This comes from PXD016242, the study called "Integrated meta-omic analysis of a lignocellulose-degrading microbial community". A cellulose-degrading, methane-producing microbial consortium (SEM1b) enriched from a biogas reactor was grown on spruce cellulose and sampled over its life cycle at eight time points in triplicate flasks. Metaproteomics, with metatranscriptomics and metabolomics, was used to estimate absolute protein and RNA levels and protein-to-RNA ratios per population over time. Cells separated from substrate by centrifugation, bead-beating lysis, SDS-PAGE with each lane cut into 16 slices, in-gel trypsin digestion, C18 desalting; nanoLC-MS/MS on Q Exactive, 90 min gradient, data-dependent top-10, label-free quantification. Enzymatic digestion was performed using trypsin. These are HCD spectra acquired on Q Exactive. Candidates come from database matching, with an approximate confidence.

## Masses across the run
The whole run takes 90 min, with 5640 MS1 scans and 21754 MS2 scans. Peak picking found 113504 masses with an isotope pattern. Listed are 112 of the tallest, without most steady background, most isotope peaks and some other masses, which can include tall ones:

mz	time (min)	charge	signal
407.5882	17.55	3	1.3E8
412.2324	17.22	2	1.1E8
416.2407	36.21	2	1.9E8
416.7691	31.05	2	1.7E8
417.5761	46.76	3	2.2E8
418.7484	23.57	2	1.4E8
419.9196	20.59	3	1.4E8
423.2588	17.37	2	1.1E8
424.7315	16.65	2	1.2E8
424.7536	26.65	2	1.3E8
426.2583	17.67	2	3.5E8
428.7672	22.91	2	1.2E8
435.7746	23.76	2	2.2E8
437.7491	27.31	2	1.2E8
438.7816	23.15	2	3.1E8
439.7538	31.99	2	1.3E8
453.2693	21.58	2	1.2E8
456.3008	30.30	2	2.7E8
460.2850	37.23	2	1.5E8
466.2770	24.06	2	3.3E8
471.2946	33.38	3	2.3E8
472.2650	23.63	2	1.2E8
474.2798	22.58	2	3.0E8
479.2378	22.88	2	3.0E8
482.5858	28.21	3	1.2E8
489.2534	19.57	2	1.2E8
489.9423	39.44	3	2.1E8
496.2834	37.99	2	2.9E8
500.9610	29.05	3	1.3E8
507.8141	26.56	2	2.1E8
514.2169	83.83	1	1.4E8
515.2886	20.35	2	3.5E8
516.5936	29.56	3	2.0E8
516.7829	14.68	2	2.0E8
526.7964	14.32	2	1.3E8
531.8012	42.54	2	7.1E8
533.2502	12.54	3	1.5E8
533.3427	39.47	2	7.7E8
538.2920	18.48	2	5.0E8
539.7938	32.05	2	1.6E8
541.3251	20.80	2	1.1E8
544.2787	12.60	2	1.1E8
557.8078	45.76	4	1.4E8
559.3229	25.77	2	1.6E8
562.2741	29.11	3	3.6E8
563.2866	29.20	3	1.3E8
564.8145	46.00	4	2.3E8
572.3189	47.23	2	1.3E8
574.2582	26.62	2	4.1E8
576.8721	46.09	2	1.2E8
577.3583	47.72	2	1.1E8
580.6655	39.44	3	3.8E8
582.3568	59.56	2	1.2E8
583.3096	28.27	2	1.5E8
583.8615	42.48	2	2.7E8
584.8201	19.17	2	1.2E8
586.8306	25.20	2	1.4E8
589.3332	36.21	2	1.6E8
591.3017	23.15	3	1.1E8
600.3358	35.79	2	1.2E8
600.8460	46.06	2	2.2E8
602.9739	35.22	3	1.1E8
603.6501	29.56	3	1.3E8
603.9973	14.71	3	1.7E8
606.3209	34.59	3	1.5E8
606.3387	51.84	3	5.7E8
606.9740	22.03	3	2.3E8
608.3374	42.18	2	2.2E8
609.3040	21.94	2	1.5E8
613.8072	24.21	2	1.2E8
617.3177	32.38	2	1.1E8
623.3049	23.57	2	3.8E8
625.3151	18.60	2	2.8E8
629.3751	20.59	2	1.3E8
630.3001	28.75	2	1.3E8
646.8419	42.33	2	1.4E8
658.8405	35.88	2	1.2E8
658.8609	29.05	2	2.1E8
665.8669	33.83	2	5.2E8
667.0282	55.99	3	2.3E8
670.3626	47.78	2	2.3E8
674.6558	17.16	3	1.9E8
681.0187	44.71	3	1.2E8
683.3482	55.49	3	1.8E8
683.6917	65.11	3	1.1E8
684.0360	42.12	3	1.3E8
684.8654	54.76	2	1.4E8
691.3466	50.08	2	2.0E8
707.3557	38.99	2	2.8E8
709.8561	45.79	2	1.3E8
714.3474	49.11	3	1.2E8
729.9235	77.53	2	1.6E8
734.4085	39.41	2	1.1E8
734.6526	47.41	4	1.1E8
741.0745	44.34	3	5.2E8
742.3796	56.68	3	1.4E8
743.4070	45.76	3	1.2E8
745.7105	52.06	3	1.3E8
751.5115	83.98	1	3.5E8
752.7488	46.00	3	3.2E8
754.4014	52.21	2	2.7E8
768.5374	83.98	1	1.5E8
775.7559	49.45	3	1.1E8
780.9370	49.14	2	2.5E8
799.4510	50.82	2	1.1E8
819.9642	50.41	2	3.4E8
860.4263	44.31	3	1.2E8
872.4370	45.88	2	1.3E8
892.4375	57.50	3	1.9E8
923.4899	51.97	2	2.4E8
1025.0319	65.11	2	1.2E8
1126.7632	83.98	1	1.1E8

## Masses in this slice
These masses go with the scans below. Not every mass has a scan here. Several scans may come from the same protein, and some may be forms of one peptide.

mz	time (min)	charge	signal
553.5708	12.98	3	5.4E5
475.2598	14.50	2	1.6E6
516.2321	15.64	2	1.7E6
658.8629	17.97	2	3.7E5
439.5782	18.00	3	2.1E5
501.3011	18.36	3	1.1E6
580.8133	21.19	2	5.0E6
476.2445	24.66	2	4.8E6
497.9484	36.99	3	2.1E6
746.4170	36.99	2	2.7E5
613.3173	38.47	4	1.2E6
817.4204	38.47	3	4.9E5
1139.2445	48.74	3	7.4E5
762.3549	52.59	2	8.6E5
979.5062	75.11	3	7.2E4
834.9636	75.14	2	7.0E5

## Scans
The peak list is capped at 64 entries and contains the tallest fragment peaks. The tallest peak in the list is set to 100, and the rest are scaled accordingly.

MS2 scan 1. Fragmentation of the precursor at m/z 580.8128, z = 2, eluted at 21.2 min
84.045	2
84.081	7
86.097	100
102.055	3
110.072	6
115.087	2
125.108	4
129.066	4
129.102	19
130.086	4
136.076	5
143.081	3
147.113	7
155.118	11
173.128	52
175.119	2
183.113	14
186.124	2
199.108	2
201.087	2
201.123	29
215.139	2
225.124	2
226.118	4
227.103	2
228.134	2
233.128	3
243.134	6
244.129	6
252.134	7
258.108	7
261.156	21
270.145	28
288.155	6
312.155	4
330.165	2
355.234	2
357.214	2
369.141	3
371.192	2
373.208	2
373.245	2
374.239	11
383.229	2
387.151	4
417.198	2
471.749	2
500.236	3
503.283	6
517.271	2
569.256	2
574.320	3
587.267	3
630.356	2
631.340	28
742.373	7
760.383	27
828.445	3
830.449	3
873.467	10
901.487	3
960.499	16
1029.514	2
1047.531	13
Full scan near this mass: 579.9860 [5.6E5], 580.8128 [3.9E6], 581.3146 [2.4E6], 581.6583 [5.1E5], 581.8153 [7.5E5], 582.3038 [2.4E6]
First choice: LSSLEGAQ(deam)INK, 99%
Source protein: Tyrosine--tRNA ligase (tyrS, F4LR34, Tepidanaerobacter acetatoxydans)
Ions assigned: 84.045 is imm(E-H2O); 84.081 is imm(K-NH3); 86.097 is imm(L/I); 102.055 is imm(E); 129.066 is internal GA; 129.102 is y1-H2O; 130.086 is y1-NH3; 147.113 is y1; 173.128 is a2; 183.113 is b2-H2O; 201.087 is internal AQ(deam); 201.123 is b2; 215.139 is internal LE-CO; 225.124 is internal LE-H2O; 228.134 is internal IN; 243.134 is internal LE; 244.129 is y2-NH3; 258.108 is internal EGA; 261.156 is y2; 270.145 is b3-H2O; 288.155 is b3; 312.155 is internal SLE-H2O; 330.165 is internal SLE; 357.214 is y3-NH3; 371.192 is internal LEGA; 374.239 is y3; 383.229 is b4-H2O; 387.151 is internal EGAQ(deam); 417.198 is internal SSLE; 471.749 is y9-H2O++; 503.283 is y4; 574.320 is y5; 631.340 is y6; 742.373 is y7-H2O; 760.383 is y7; 873.467 is y8; 960.499 is y9; 1029.514 is y10-H2O; 1047.531 is y10

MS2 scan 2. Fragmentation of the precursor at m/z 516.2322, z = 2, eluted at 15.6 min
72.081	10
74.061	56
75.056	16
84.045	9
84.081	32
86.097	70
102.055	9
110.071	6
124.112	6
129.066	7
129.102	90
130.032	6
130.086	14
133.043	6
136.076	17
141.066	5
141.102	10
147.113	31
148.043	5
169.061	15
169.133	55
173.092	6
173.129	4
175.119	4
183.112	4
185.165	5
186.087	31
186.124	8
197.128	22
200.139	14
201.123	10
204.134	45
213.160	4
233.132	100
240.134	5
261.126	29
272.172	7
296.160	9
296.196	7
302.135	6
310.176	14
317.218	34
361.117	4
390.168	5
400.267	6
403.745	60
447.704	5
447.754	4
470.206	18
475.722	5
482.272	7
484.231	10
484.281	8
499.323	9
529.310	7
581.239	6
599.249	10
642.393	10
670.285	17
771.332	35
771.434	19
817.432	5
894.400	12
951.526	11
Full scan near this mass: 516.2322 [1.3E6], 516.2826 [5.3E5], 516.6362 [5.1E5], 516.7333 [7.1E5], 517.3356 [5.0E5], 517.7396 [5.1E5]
First choice: M(ox)LTAEC(cam)YK, 99%
Source protein: Tyrosine--tRNA ligase (tyrS, F4LR34, Tepidanaerobacter acetatoxydans)
Ions assigned: 74.061 is imm(T); 84.045 is imm(E-H2O); 84.081 is imm(K-NH3); 86.097 is imm(L/I); 102.055 is imm(E); 129.102 is y1-H2O; 130.086 is y1-NH3; 133.043 is imm(C(cam)); 136.076 is imm(Y); 147.113 is y1; 197.128 is b2-CH4SO; 233.132 is a2; 261.126 is b2; 302.135 is internal TAE; 310.176 is y2; 361.117 is internal AEC(cam); 470.206 is y3; 484.231 is p-CH4SO++; 581.239 is y4-H2O; 599.249 is y4; 670.285 is y5; 771.332 is y6

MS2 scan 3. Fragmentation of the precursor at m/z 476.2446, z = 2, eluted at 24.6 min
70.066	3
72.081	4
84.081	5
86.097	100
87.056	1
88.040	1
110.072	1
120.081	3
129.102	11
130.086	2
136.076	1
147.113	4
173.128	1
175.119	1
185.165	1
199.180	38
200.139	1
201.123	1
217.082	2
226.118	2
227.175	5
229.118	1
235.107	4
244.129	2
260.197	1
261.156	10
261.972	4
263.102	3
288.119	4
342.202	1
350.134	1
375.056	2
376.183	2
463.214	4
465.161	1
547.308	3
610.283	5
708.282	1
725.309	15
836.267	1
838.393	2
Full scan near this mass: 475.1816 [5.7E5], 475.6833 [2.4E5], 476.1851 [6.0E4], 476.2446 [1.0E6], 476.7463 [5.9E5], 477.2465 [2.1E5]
First choice: LLDFSDNK, 99%
Source protein: Tyrosine--tRNA ligase (tyrS, F4LR34, Tepidanaerobacter acetatoxydans)
Ions assigned: 84.081 is imm(K-NH3); 86.097 is imm(L/I); 87.056 is imm(N); 88.040 is imm(D); 120.081 is imm(F); 129.102 is y1-H2O; 130.086 is y1-NH3; 147.113 is y1; 199.180 is a2; 201.123 is internal LD-CO; 227.175 is b2; 229.118 is internal LD; 235.107 is internal FS; 244.129 is y2-NH3; 261.156 is y2; 263.102 is internal DF; 342.202 is b3; 350.134 is internal DFS; 376.183 is y3; 463.214 is y4; 465.161 is internal DFSD; 610.283 is y5; 708.282 is y6-NH3; 725.309 is y6; 838.393 is y7

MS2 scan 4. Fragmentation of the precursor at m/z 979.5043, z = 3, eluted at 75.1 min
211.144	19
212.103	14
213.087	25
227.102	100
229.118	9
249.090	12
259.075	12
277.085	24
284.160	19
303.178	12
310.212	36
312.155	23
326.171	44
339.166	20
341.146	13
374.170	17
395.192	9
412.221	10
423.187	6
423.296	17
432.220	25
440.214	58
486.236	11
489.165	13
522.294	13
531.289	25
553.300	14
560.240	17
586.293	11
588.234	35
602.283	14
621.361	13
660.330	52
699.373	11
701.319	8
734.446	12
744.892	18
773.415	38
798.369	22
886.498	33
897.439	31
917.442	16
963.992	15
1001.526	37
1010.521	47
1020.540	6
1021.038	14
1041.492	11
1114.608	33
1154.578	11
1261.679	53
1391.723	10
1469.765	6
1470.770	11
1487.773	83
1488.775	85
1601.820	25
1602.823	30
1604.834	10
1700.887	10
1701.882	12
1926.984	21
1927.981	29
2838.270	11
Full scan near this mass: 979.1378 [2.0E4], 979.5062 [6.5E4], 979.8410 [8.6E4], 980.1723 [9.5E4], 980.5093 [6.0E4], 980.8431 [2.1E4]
First choice: M(ox)EPDVPLVIPEVNPEFLDLIEVQ(deam)QR, 95%
Source protein: Aspartate-semialdehyde dehydrogenase (asd, O26890, Methanothermobacter thermautotrophicus)
Ions assigned: 211.144 is internal PL; 212.103 is internal NP; 213.087 is b2-CH4SO; 227.102 is internal EP; 229.118 is internal EV; 249.090 is a2; 259.075 is b2-H2O; 277.085 is b2; 303.178 is y2; 310.212 is internal VPL; 312.155 is internal PDV; 326.171 is internal PEV; 341.146 is internal NPE; 374.170 is internal PEF; 423.296 is internal PLVI; 432.220 is y3; 440.214 is internal PEVN; 489.165 is b4; 522.294 is internal PDVPL; 531.289 is y4; 560.240 is a5; 588.234 is b5; 602.283 is internal PEFLD; 621.361 is internal PDVPLV; 660.330 is y5; 773.415 is y6; 798.369 is b7; 886.498 is y7; 897.439 is b8; 963.992 is y16++; 1001.526 is y8; 1010.521 is b9; 1020.540 is y17++; 1114.608 is y9; 1261.679 is y10; 1469.765 is y12-H2O; 1487.773 is y12; 1488.775 is y12 isotope; 1601.820 is y13; 1602.823 is y13 isotope; 1700.887 is y14; 1701.882 is y14 isotope; 1926.984 is y16; 1927.981 is y16 isotope

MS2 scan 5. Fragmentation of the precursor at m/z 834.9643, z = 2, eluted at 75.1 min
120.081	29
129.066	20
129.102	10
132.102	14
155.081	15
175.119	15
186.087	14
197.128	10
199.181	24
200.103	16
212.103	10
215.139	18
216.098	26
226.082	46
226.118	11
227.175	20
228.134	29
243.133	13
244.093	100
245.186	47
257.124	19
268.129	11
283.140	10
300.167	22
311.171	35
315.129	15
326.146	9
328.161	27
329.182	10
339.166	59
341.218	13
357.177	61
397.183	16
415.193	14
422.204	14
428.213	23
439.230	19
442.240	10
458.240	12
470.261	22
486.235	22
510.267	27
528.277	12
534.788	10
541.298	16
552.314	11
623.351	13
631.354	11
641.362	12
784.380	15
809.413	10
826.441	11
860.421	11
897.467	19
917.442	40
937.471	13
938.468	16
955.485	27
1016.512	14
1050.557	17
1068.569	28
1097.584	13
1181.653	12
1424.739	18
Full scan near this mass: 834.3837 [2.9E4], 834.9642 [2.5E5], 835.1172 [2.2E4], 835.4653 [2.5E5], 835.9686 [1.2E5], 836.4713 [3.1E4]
First choice: GAAGASILNAELINEIL, 99%
Source protein: Aspartate-semialdehyde dehydrogenase (asd, O26890, Methanothermobacter thermautotrophicus)
Ions assigned: 129.066 is b2; 132.102 is y1; 200.103 is b3; 216.098 is internal GAS; 227.175 is y2-H2O; 245.186 is y2; 257.124 is b4; 300.167 is a5; 315.129 is internal NAE; 328.161 is b5; 329.182 is internal GASI; 339.166 is internal INE-H2O; 341.218 is internal ILN; 357.177 is internal INE; 397.183 is b6-H2O; 415.193 is b6; 428.213 is internal LNAE; 470.261 is y4-H2O; 510.267 is b7-H2O; 528.277 is b7; 623.351 is b8-H2O; 641.362 is b8; 809.413 is b10-NH3; 826.441 is b10; 937.471 is b11-H2O; 955.485 is b11; 1050.557 is b12-H2O; 1068.569 is b12; 1181.653 is b13; 1424.739 is b15

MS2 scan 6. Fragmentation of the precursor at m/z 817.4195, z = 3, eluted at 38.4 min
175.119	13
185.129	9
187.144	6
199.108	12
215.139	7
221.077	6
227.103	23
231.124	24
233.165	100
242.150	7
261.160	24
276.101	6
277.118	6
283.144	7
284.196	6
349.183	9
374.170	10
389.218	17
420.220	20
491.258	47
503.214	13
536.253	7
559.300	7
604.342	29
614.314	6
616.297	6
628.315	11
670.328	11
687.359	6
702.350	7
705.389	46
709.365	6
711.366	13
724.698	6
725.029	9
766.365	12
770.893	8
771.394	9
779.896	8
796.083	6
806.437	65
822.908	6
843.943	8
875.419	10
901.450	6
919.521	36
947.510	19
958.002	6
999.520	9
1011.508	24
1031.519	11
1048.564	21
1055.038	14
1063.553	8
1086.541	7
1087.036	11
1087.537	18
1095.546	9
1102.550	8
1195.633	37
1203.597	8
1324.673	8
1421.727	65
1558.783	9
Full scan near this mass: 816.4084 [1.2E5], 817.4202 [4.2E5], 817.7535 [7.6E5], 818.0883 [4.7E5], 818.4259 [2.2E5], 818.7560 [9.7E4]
First choice: FIQM(ox)LDKHPEFELTTLAASSR, 99%
Source protein: Aspartate-semialdehyde dehydrogenase (asd, O26890, Methanothermobacter thermautotrophicus)
Ions assigned: 175.119 is y1; 185.129 is internal LA; 187.144 is internal LT-CO; 199.108 is internal PE-CO; 215.139 is internal LT; 227.103 is internal PE; 233.165 is a2; 242.150 is internal IQ; 261.160 is b2; 276.101 is internal QM(ox); 277.118 is internal EF; 349.183 is y3; 374.170 is internal PEF; 389.218 is b3; 420.220 is y4; 491.258 is y5; 503.214 is internal PEFE; 536.253 is b4; 604.342 is y6; 616.297 is internal PEFEL; 628.315 is b10++; 705.389 is y7; 711.366 is y13++; 766.365 is b12++; 770.893 is y14-H2O++; 771.394 is y14-H2O++ isotope; 779.896 is y14++; 796.083 is p-CH4SO+++; 806.437 is y8; 822.908 is b13++; 843.943 is y15++; 901.450 is y16++; 919.521 is y9; 958.002 is y17++; 999.520 is y18-CH4SO++; 1011.508 is b8-H2O; 1031.519 is y18++; 1048.564 is y10; 1063.553 is y19-CH4SO++; 1086.541 is b19-NH3++; 1087.036 is y19-NH3++; 1087.537 is y19-NH3++ isotope; 1095.546 is y19++; 1195.633 is y11; 1324.673 is y12; 1421.727 is y13; 1558.783 is y14

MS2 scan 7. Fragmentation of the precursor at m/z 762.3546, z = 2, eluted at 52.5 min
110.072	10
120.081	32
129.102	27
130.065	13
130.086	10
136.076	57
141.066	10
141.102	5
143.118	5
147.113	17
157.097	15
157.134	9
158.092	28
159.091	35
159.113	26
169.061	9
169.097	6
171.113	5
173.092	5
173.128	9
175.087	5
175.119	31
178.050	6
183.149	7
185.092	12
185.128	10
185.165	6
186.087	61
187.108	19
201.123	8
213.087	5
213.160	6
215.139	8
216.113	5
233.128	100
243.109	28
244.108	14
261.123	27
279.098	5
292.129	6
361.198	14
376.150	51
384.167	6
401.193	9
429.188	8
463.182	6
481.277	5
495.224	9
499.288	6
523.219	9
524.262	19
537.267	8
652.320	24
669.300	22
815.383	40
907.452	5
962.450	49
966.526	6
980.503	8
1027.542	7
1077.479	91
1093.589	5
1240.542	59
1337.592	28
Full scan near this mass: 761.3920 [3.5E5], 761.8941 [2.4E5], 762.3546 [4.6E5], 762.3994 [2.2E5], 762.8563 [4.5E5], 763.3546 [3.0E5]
First choice: VSPYDFYQYWR, 99%
Source protein: Tyrosine--tRNA ligase (tyrS, F4LR34, Tepidanaerobacter acetatoxydans)
Ions assigned: 120.081 is imm(F); 136.076 is imm(Y); 157.097 is internal SP-CO; 158.092 is y1-NH3; 159.091 is imm(W); 159.113 is a2; 169.097 is b2-H2O; 175.119 is y1; 185.092 is internal SP; 187.108 is b2; 233.128 is internal PY-CO; 261.123 is internal PY; 279.098 is internal YD; 292.129 is internal YQ; 361.198 is y2; 376.150 is internal PYD; 463.182 is internal SPYD; 523.219 is internal PYDF; 524.262 is y3; 652.320 is y4; 669.300 is y9++; 815.383 is y5; 962.450 is y6; 1077.479 is y7; 1240.542 is y8; 1337.592 is y9

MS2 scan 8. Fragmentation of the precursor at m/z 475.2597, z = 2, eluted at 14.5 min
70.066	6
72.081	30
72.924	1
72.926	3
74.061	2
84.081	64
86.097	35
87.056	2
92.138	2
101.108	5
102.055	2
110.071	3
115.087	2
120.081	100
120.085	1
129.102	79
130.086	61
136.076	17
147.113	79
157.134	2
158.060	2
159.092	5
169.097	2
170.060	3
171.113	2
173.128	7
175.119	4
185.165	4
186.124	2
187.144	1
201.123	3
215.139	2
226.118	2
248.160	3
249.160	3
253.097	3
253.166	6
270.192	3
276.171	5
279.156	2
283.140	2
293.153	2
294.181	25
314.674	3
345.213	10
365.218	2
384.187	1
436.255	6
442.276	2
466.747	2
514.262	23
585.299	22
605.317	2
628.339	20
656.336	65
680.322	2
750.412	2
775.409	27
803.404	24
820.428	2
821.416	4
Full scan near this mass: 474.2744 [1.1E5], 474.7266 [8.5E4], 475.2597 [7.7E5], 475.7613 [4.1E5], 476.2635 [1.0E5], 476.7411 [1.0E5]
First choice: LREDAAFK, 99%
Source protein: Aspartate-semialdehyde dehydrogenase (asd, O26890, Methanothermobacter thermautotrophicus)
Ions assigned: 84.081 is imm(K-NH3); 86.097 is imm(L/I); 101.108 is imm(K); 102.055 is imm(E); 120.081 is imm(F); 129.102 is y1-H2O; 130.086 is y1-NH3; 147.113 is y1; 253.166 is b2-NH3; 270.192 is b2; 276.171 is y2-H2O; 293.153 is b5++; 294.181 is y2; 365.218 is y3; 436.255 is y4; 466.747 is p-NH3++; 514.262 is b4; 585.299 is b5; 628.339 is a6; 656.336 is b6; 680.322 is y6; 775.409 is a7; 803.404 is b7

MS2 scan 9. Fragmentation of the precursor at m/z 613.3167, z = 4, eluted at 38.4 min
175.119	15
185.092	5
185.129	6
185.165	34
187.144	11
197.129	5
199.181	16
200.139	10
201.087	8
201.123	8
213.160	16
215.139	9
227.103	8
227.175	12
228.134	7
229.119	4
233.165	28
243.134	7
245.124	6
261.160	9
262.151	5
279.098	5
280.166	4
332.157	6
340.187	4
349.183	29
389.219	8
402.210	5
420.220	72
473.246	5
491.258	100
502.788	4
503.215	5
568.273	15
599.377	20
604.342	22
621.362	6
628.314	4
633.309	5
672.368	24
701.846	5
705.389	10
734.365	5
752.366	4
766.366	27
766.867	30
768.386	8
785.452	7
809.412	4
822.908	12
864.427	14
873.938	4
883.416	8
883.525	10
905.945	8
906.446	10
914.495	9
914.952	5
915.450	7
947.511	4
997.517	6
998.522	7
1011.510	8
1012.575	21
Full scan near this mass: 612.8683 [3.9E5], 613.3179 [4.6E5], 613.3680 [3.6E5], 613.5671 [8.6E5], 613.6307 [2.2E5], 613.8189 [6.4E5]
Same neutral mass as scan 6, at another charge and at about the same time. Recurring here: scan 6's b12++, b13++, y1, y3, y4, y5, y6 and y7.
First choice: FIQM(ox)LDKHPEFELTTLAASSR, 99%
Source protein: Aspartate-semialdehyde dehydrogenase (asd, O26890, Methanothermobacter thermautotrophicus)
Ions assigned: 175.119 is y1; 185.129 is internal LA; 187.144 is internal LT-CO; 197.129 is internal LT-H2O; 201.123 is internal LD-CO; 215.139 is internal LT; 227.103 is internal PE; 229.119 is internal LD; 233.165 is a2; 243.134 is internal EL; 245.124 is y2-NH3; 261.160 is b2; 262.151 is y2; 332.157 is y3-NH3; 349.183 is y3; 389.219 is b3; 402.210 is y4-H2O; 420.220 is y4; 473.246 is y5-H2O; 491.258 is y5; 503.215 is internal PEFE; 604.342 is y6; 628.314 is b10++; 701.846 is b11++; 705.389 is y7; 766.366 is b12++; 766.867 is b12++ isotope; 822.908 is b13++; 864.427 is b14-H2O++; 914.952 is b15-H2O++; 915.450 is b15-NH3++; 1011.510 is b8-H2O

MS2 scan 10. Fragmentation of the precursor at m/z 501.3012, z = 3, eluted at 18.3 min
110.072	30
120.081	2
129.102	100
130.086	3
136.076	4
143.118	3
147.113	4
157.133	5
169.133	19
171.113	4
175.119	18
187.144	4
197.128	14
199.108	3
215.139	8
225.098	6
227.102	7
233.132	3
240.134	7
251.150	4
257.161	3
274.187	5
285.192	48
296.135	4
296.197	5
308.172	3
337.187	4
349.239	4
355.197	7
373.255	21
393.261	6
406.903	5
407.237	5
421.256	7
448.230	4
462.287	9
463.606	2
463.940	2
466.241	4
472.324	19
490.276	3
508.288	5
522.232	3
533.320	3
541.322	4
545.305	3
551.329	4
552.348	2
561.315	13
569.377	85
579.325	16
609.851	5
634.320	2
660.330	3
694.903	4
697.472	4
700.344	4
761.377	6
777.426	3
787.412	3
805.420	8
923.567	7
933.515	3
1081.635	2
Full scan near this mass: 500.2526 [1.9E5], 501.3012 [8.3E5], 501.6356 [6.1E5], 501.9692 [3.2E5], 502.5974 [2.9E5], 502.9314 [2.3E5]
First choice: LGLHSAPEKPVVVR, 99%
Source protein: Aspartate-semialdehyde dehydrogenase (asd, O26890, Methanothermobacter thermautotrophicus)
Ions assigned: 110.072 is imm(H); 143.118 is a2; 169.133 is internal PV-CO; 171.113 is b2; 175.119 is y1; 197.128 is internal PV; 199.108 is internal PE-CO; 225.098 is internal HS; 227.102 is internal PE; 251.150 is internal LH; 257.161 is y2-NH3; 274.187 is y2; 285.192 is y5++; 296.135 is internal HSA; 296.197 is internal PVV; 308.172 is internal GLH; 337.187 is internal PEK-H2O; 349.239 is y6++; 355.197 is internal PEK; 373.255 is y3; 393.261 is a4; 406.903 is y11+++; 407.237 is y11+++ isotope; 421.256 is b4; 462.287 is y8++; 463.606 is y13+++; 463.940 is y13+++ isotope; 472.324 is y4; 490.276 is b5-H2O; 508.288 is b5; 541.322 is y10++; 551.329 is a6; 552.348 is y5-NH3; 561.315 is b6-H2O; 569.377 is y5; 579.325 is b6; 609.851 is y11++; 694.903 is y13++; 697.472 is y6; 777.426 is a8; 787.412 is b8-H2O; 805.420 is b8; 923.567 is y8; 933.515 is b9; 1081.635 is y10

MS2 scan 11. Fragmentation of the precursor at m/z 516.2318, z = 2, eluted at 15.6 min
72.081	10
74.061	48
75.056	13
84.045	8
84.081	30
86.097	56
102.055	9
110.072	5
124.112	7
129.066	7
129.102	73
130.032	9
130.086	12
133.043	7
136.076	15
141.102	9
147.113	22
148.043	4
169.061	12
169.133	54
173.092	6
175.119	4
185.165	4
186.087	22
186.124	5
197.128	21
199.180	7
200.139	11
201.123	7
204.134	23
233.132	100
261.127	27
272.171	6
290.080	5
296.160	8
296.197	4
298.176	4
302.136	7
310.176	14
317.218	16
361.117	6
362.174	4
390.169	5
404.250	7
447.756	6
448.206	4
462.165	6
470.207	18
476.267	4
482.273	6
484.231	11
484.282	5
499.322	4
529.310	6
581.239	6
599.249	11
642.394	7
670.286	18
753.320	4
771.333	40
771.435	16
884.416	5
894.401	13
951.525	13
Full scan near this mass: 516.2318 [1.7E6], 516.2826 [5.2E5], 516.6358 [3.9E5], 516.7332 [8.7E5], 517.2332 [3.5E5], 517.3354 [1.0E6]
Same precursor as scan 2 and at about the same time. The peaks in common include that scan's b2, y1, y2, y3, y4, y5 and y6.
First choice: M(ox)LTAEC(cam)YK, 99%
Source protein: Tyrosine--tRNA ligase (tyrS, F4LR34, Tepidanaerobacter acetatoxydans)
Ions assigned: 74.061 is imm(T); 84.045 is imm(E-H2O); 84.081 is imm(K-NH3); 86.097 is imm(L/I); 102.055 is imm(E); 129.102 is y1-H2O; 130.086 is y1-NH3; 133.043 is imm(C(cam)); 136.076 is imm(Y); 147.113 is y1; 197.128 is b2-CH4SO; 233.132 is a2; 261.127 is b2; 298.176 is b3-CH4SO; 302.136 is internal TAE; 310.176 is y2; 361.117 is internal AEC(cam); 362.174 is b3; 462.165 is internal TAEC(cam); 470.207 is y3; 484.231 is p-CH4SO++; 581.239 is y4-H2O; 599.249 is y4; 670.286 is y5; 753.320 is y6-H2O; 771.333 is y6; 884.416 is y7

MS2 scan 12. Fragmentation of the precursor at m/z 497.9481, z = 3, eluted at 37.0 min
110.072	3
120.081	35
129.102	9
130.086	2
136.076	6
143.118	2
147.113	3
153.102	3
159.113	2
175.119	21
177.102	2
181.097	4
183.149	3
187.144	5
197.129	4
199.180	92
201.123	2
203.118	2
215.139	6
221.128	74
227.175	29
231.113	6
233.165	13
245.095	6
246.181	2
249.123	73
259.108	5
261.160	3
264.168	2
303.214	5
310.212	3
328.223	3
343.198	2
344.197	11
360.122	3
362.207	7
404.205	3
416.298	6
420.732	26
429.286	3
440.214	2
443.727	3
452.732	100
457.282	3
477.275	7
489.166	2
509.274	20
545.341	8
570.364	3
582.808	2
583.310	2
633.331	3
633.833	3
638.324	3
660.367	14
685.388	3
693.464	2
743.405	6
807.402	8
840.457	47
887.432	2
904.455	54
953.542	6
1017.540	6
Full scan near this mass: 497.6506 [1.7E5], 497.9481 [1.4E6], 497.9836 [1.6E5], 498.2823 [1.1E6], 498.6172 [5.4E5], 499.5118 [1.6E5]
First choice: LLTFLPM(ox)DEIKR, 99%
Source protein: Tyrosine--tRNA ligase (tyrS, F4LR34, Tepidanaerobacter acetatoxydans)
Ions assigned: 120.081 is imm(F); 175.119 is y1; 187.144 is internal LT-CO; 197.129 is internal LT-H2O; 199.180 is a2; 215.139 is internal LT; 221.128 is internal TF-CO; 227.175 is b2; 231.113 is internal TF-H2O; 233.165 is internal FL-CO; 245.095 is internal PM(ox); 249.123 is internal TF; 261.160 is internal FL; 264.168 is y4-H2O++; 303.214 is y2; 310.212 is b3-H2O; 328.223 is b3; 344.197 is internal LTF-H2O; 360.122 is internal PM(ox)D; 362.207 is internal LTF; 404.205 is y6++; 416.298 is y3; 420.732 is y7-CH4SO++; 443.727 is y7-H2O++; 452.732 is y7++; 457.282 is b4-H2O; 477.275 is y8-CH4SO++; 489.166 is internal PM(ox)DE; 509.274 is y8++; 545.341 is y4; 570.364 is b5-H2O; 582.808 is y9++; 583.310 is y9++ isotope; 633.331 is y10++; 633.833 is y10++ isotope; 660.367 is y5; 743.405 is y6-CH4SO; 807.402 is y6; 840.457 is y7-CH4SO; 887.432 is y7-NH3; 904.455 is y7; 953.542 is y8-CH4SO; 1017.540 is y8

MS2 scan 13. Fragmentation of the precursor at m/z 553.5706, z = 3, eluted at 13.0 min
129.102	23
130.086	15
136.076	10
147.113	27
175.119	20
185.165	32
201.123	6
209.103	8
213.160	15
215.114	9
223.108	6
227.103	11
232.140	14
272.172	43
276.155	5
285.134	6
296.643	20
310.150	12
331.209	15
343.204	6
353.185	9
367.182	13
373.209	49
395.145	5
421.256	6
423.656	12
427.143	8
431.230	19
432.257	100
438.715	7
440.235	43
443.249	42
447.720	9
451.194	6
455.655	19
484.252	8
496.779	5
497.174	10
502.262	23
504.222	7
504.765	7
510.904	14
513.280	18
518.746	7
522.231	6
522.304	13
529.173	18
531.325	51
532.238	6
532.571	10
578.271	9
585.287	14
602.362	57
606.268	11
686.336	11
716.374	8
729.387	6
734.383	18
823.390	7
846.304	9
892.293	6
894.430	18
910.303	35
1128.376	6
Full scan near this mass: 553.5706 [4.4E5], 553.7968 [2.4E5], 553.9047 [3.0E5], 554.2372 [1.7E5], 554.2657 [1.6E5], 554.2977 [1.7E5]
First choice: MDRDM(diox)DGGM(ox)AVTVGR, 70%; M(diox)DRDMDGGM(ox)AVTVGR, 15%
Source protein: Aspartate-semialdehyde dehydrogenase (asd, O26890, Methanothermobacter thermautotrophicus)
Ions assigned (best match): 175.119 is y1; 215.114 is y2-NH3; 232.140 is y2; 331.209 is y3; 427.143 is b7++; 432.257 is y4; 455.655 is b8++; 529.173 is b9++; 531.325 is y5; 532.238 is p-CH4SO+++; 532.571 is p-CH4SO+++ isotope; 602.362 is y6; 892.293 is b8-H2O; 910.303 is b8; 1128.376 is b10

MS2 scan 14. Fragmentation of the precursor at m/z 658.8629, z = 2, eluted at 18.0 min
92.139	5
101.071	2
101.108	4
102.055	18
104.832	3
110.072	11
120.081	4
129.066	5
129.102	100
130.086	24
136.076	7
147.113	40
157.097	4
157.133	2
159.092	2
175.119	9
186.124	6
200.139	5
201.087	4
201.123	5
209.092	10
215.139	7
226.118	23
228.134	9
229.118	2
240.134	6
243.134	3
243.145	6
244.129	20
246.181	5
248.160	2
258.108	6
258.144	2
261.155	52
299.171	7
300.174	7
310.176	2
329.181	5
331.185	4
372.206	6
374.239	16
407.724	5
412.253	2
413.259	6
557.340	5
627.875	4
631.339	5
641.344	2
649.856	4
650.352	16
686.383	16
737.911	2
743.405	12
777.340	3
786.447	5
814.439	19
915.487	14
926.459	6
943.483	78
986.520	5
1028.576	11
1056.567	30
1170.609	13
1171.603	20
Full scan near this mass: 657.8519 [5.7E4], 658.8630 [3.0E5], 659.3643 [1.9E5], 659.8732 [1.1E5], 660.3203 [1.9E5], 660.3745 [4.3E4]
Against scan 1, the neutral mass is about 156.10 Da heavier. Recurring here: scan 1's y1, y2, y3 and y6.
First choice: RLSSLEGAQ(deam)INK, 99%
Source protein: Tyrosine--tRNA ligase (tyrS, F4LR34, Tepidanaerobacter acetatoxydans)
Ions assigned: 101.071 is internal GA-CO; 101.108 is imm(K); 102.055 is imm(E); 129.066 is internal GA; 129.102 is y1-H2O; 130.086 is y1-NH3; 147.113 is y1; 200.139 is internal IN-CO; 201.087 is internal AQ(deam); 201.123 is internal LS; 215.139 is internal LE-CO; 228.134 is internal IN; 243.134 is internal LE; 243.145 is y2-H2O; 244.129 is y2-NH3; 258.108 is internal EGA; 261.155 is y2; 372.206 is b7++; 374.239 is y3; 407.724 is b8++; 557.340 is b5; 631.339 is y6; 649.856 is p-H2O++; 650.352 is p-NH3++; 686.383 is b6; 743.405 is b7; 786.447 is a8; 814.439 is b8; 915.487 is a9; 926.459 is b9-NH3; 943.483 is b9; 1028.576 is a10; 1056.567 is b10; 1170.609 is b11

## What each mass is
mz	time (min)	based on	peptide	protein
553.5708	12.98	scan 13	MDRDM(diox)DGGM(ox)AVTVGR (site uncertain)	asd
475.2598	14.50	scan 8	LREDAAFK	asd
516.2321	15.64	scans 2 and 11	M(ox)LTAEC(cam)YK	tyrS
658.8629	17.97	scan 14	RLSSLEGAQ(deam)INK	tyrS
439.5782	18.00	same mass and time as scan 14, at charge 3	RLSSLEGAQ(deam)INK	tyrS
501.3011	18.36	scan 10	LGLHSAPEKPVVVR	asd
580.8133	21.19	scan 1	LSSLEGAQ(deam)INK	tyrS
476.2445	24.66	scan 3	LLDFSDNK	tyrS
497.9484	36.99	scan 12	LLTFLPM(ox)DEIKR	tyrS
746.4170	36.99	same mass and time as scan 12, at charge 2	LLTFLPM(ox)DEIKR	tyrS
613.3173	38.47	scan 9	FIQM(ox)LDKHPEFELTTLAASSR	asd
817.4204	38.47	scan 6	FIQM(ox)LDKHPEFELTTLAASSR	asd
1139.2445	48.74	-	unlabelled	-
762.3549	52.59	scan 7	VSPYDFYQYWR	tyrS
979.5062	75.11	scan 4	M(ox)EPDVPLVIPEVNPEFLDLIEVQ(deam)QR	asd
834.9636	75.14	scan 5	GAAGASILNAELINEIL	asd

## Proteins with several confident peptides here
- Scans 1, 2, 3, 7, 11, 12 and 14: 6 peptides of Tyrosine--tRNA ligase (tyrS, F4LR34, Tepidanaerobacter acetatoxydans). These scans cover residues 109-116, 147-154, 244-254 and 267-289 of its 409 residues.
- Scans 4, 5, 6, 8, 9, 10 and 13: 6 peptides of Aspartate-semialdehyde dehydrogenase (asd, O26890, Methanothermobacter thermautotrophicus). These scans cover residues 17-37, 109-133, 271-284, 294-316 and 331-347 of its 347 residues.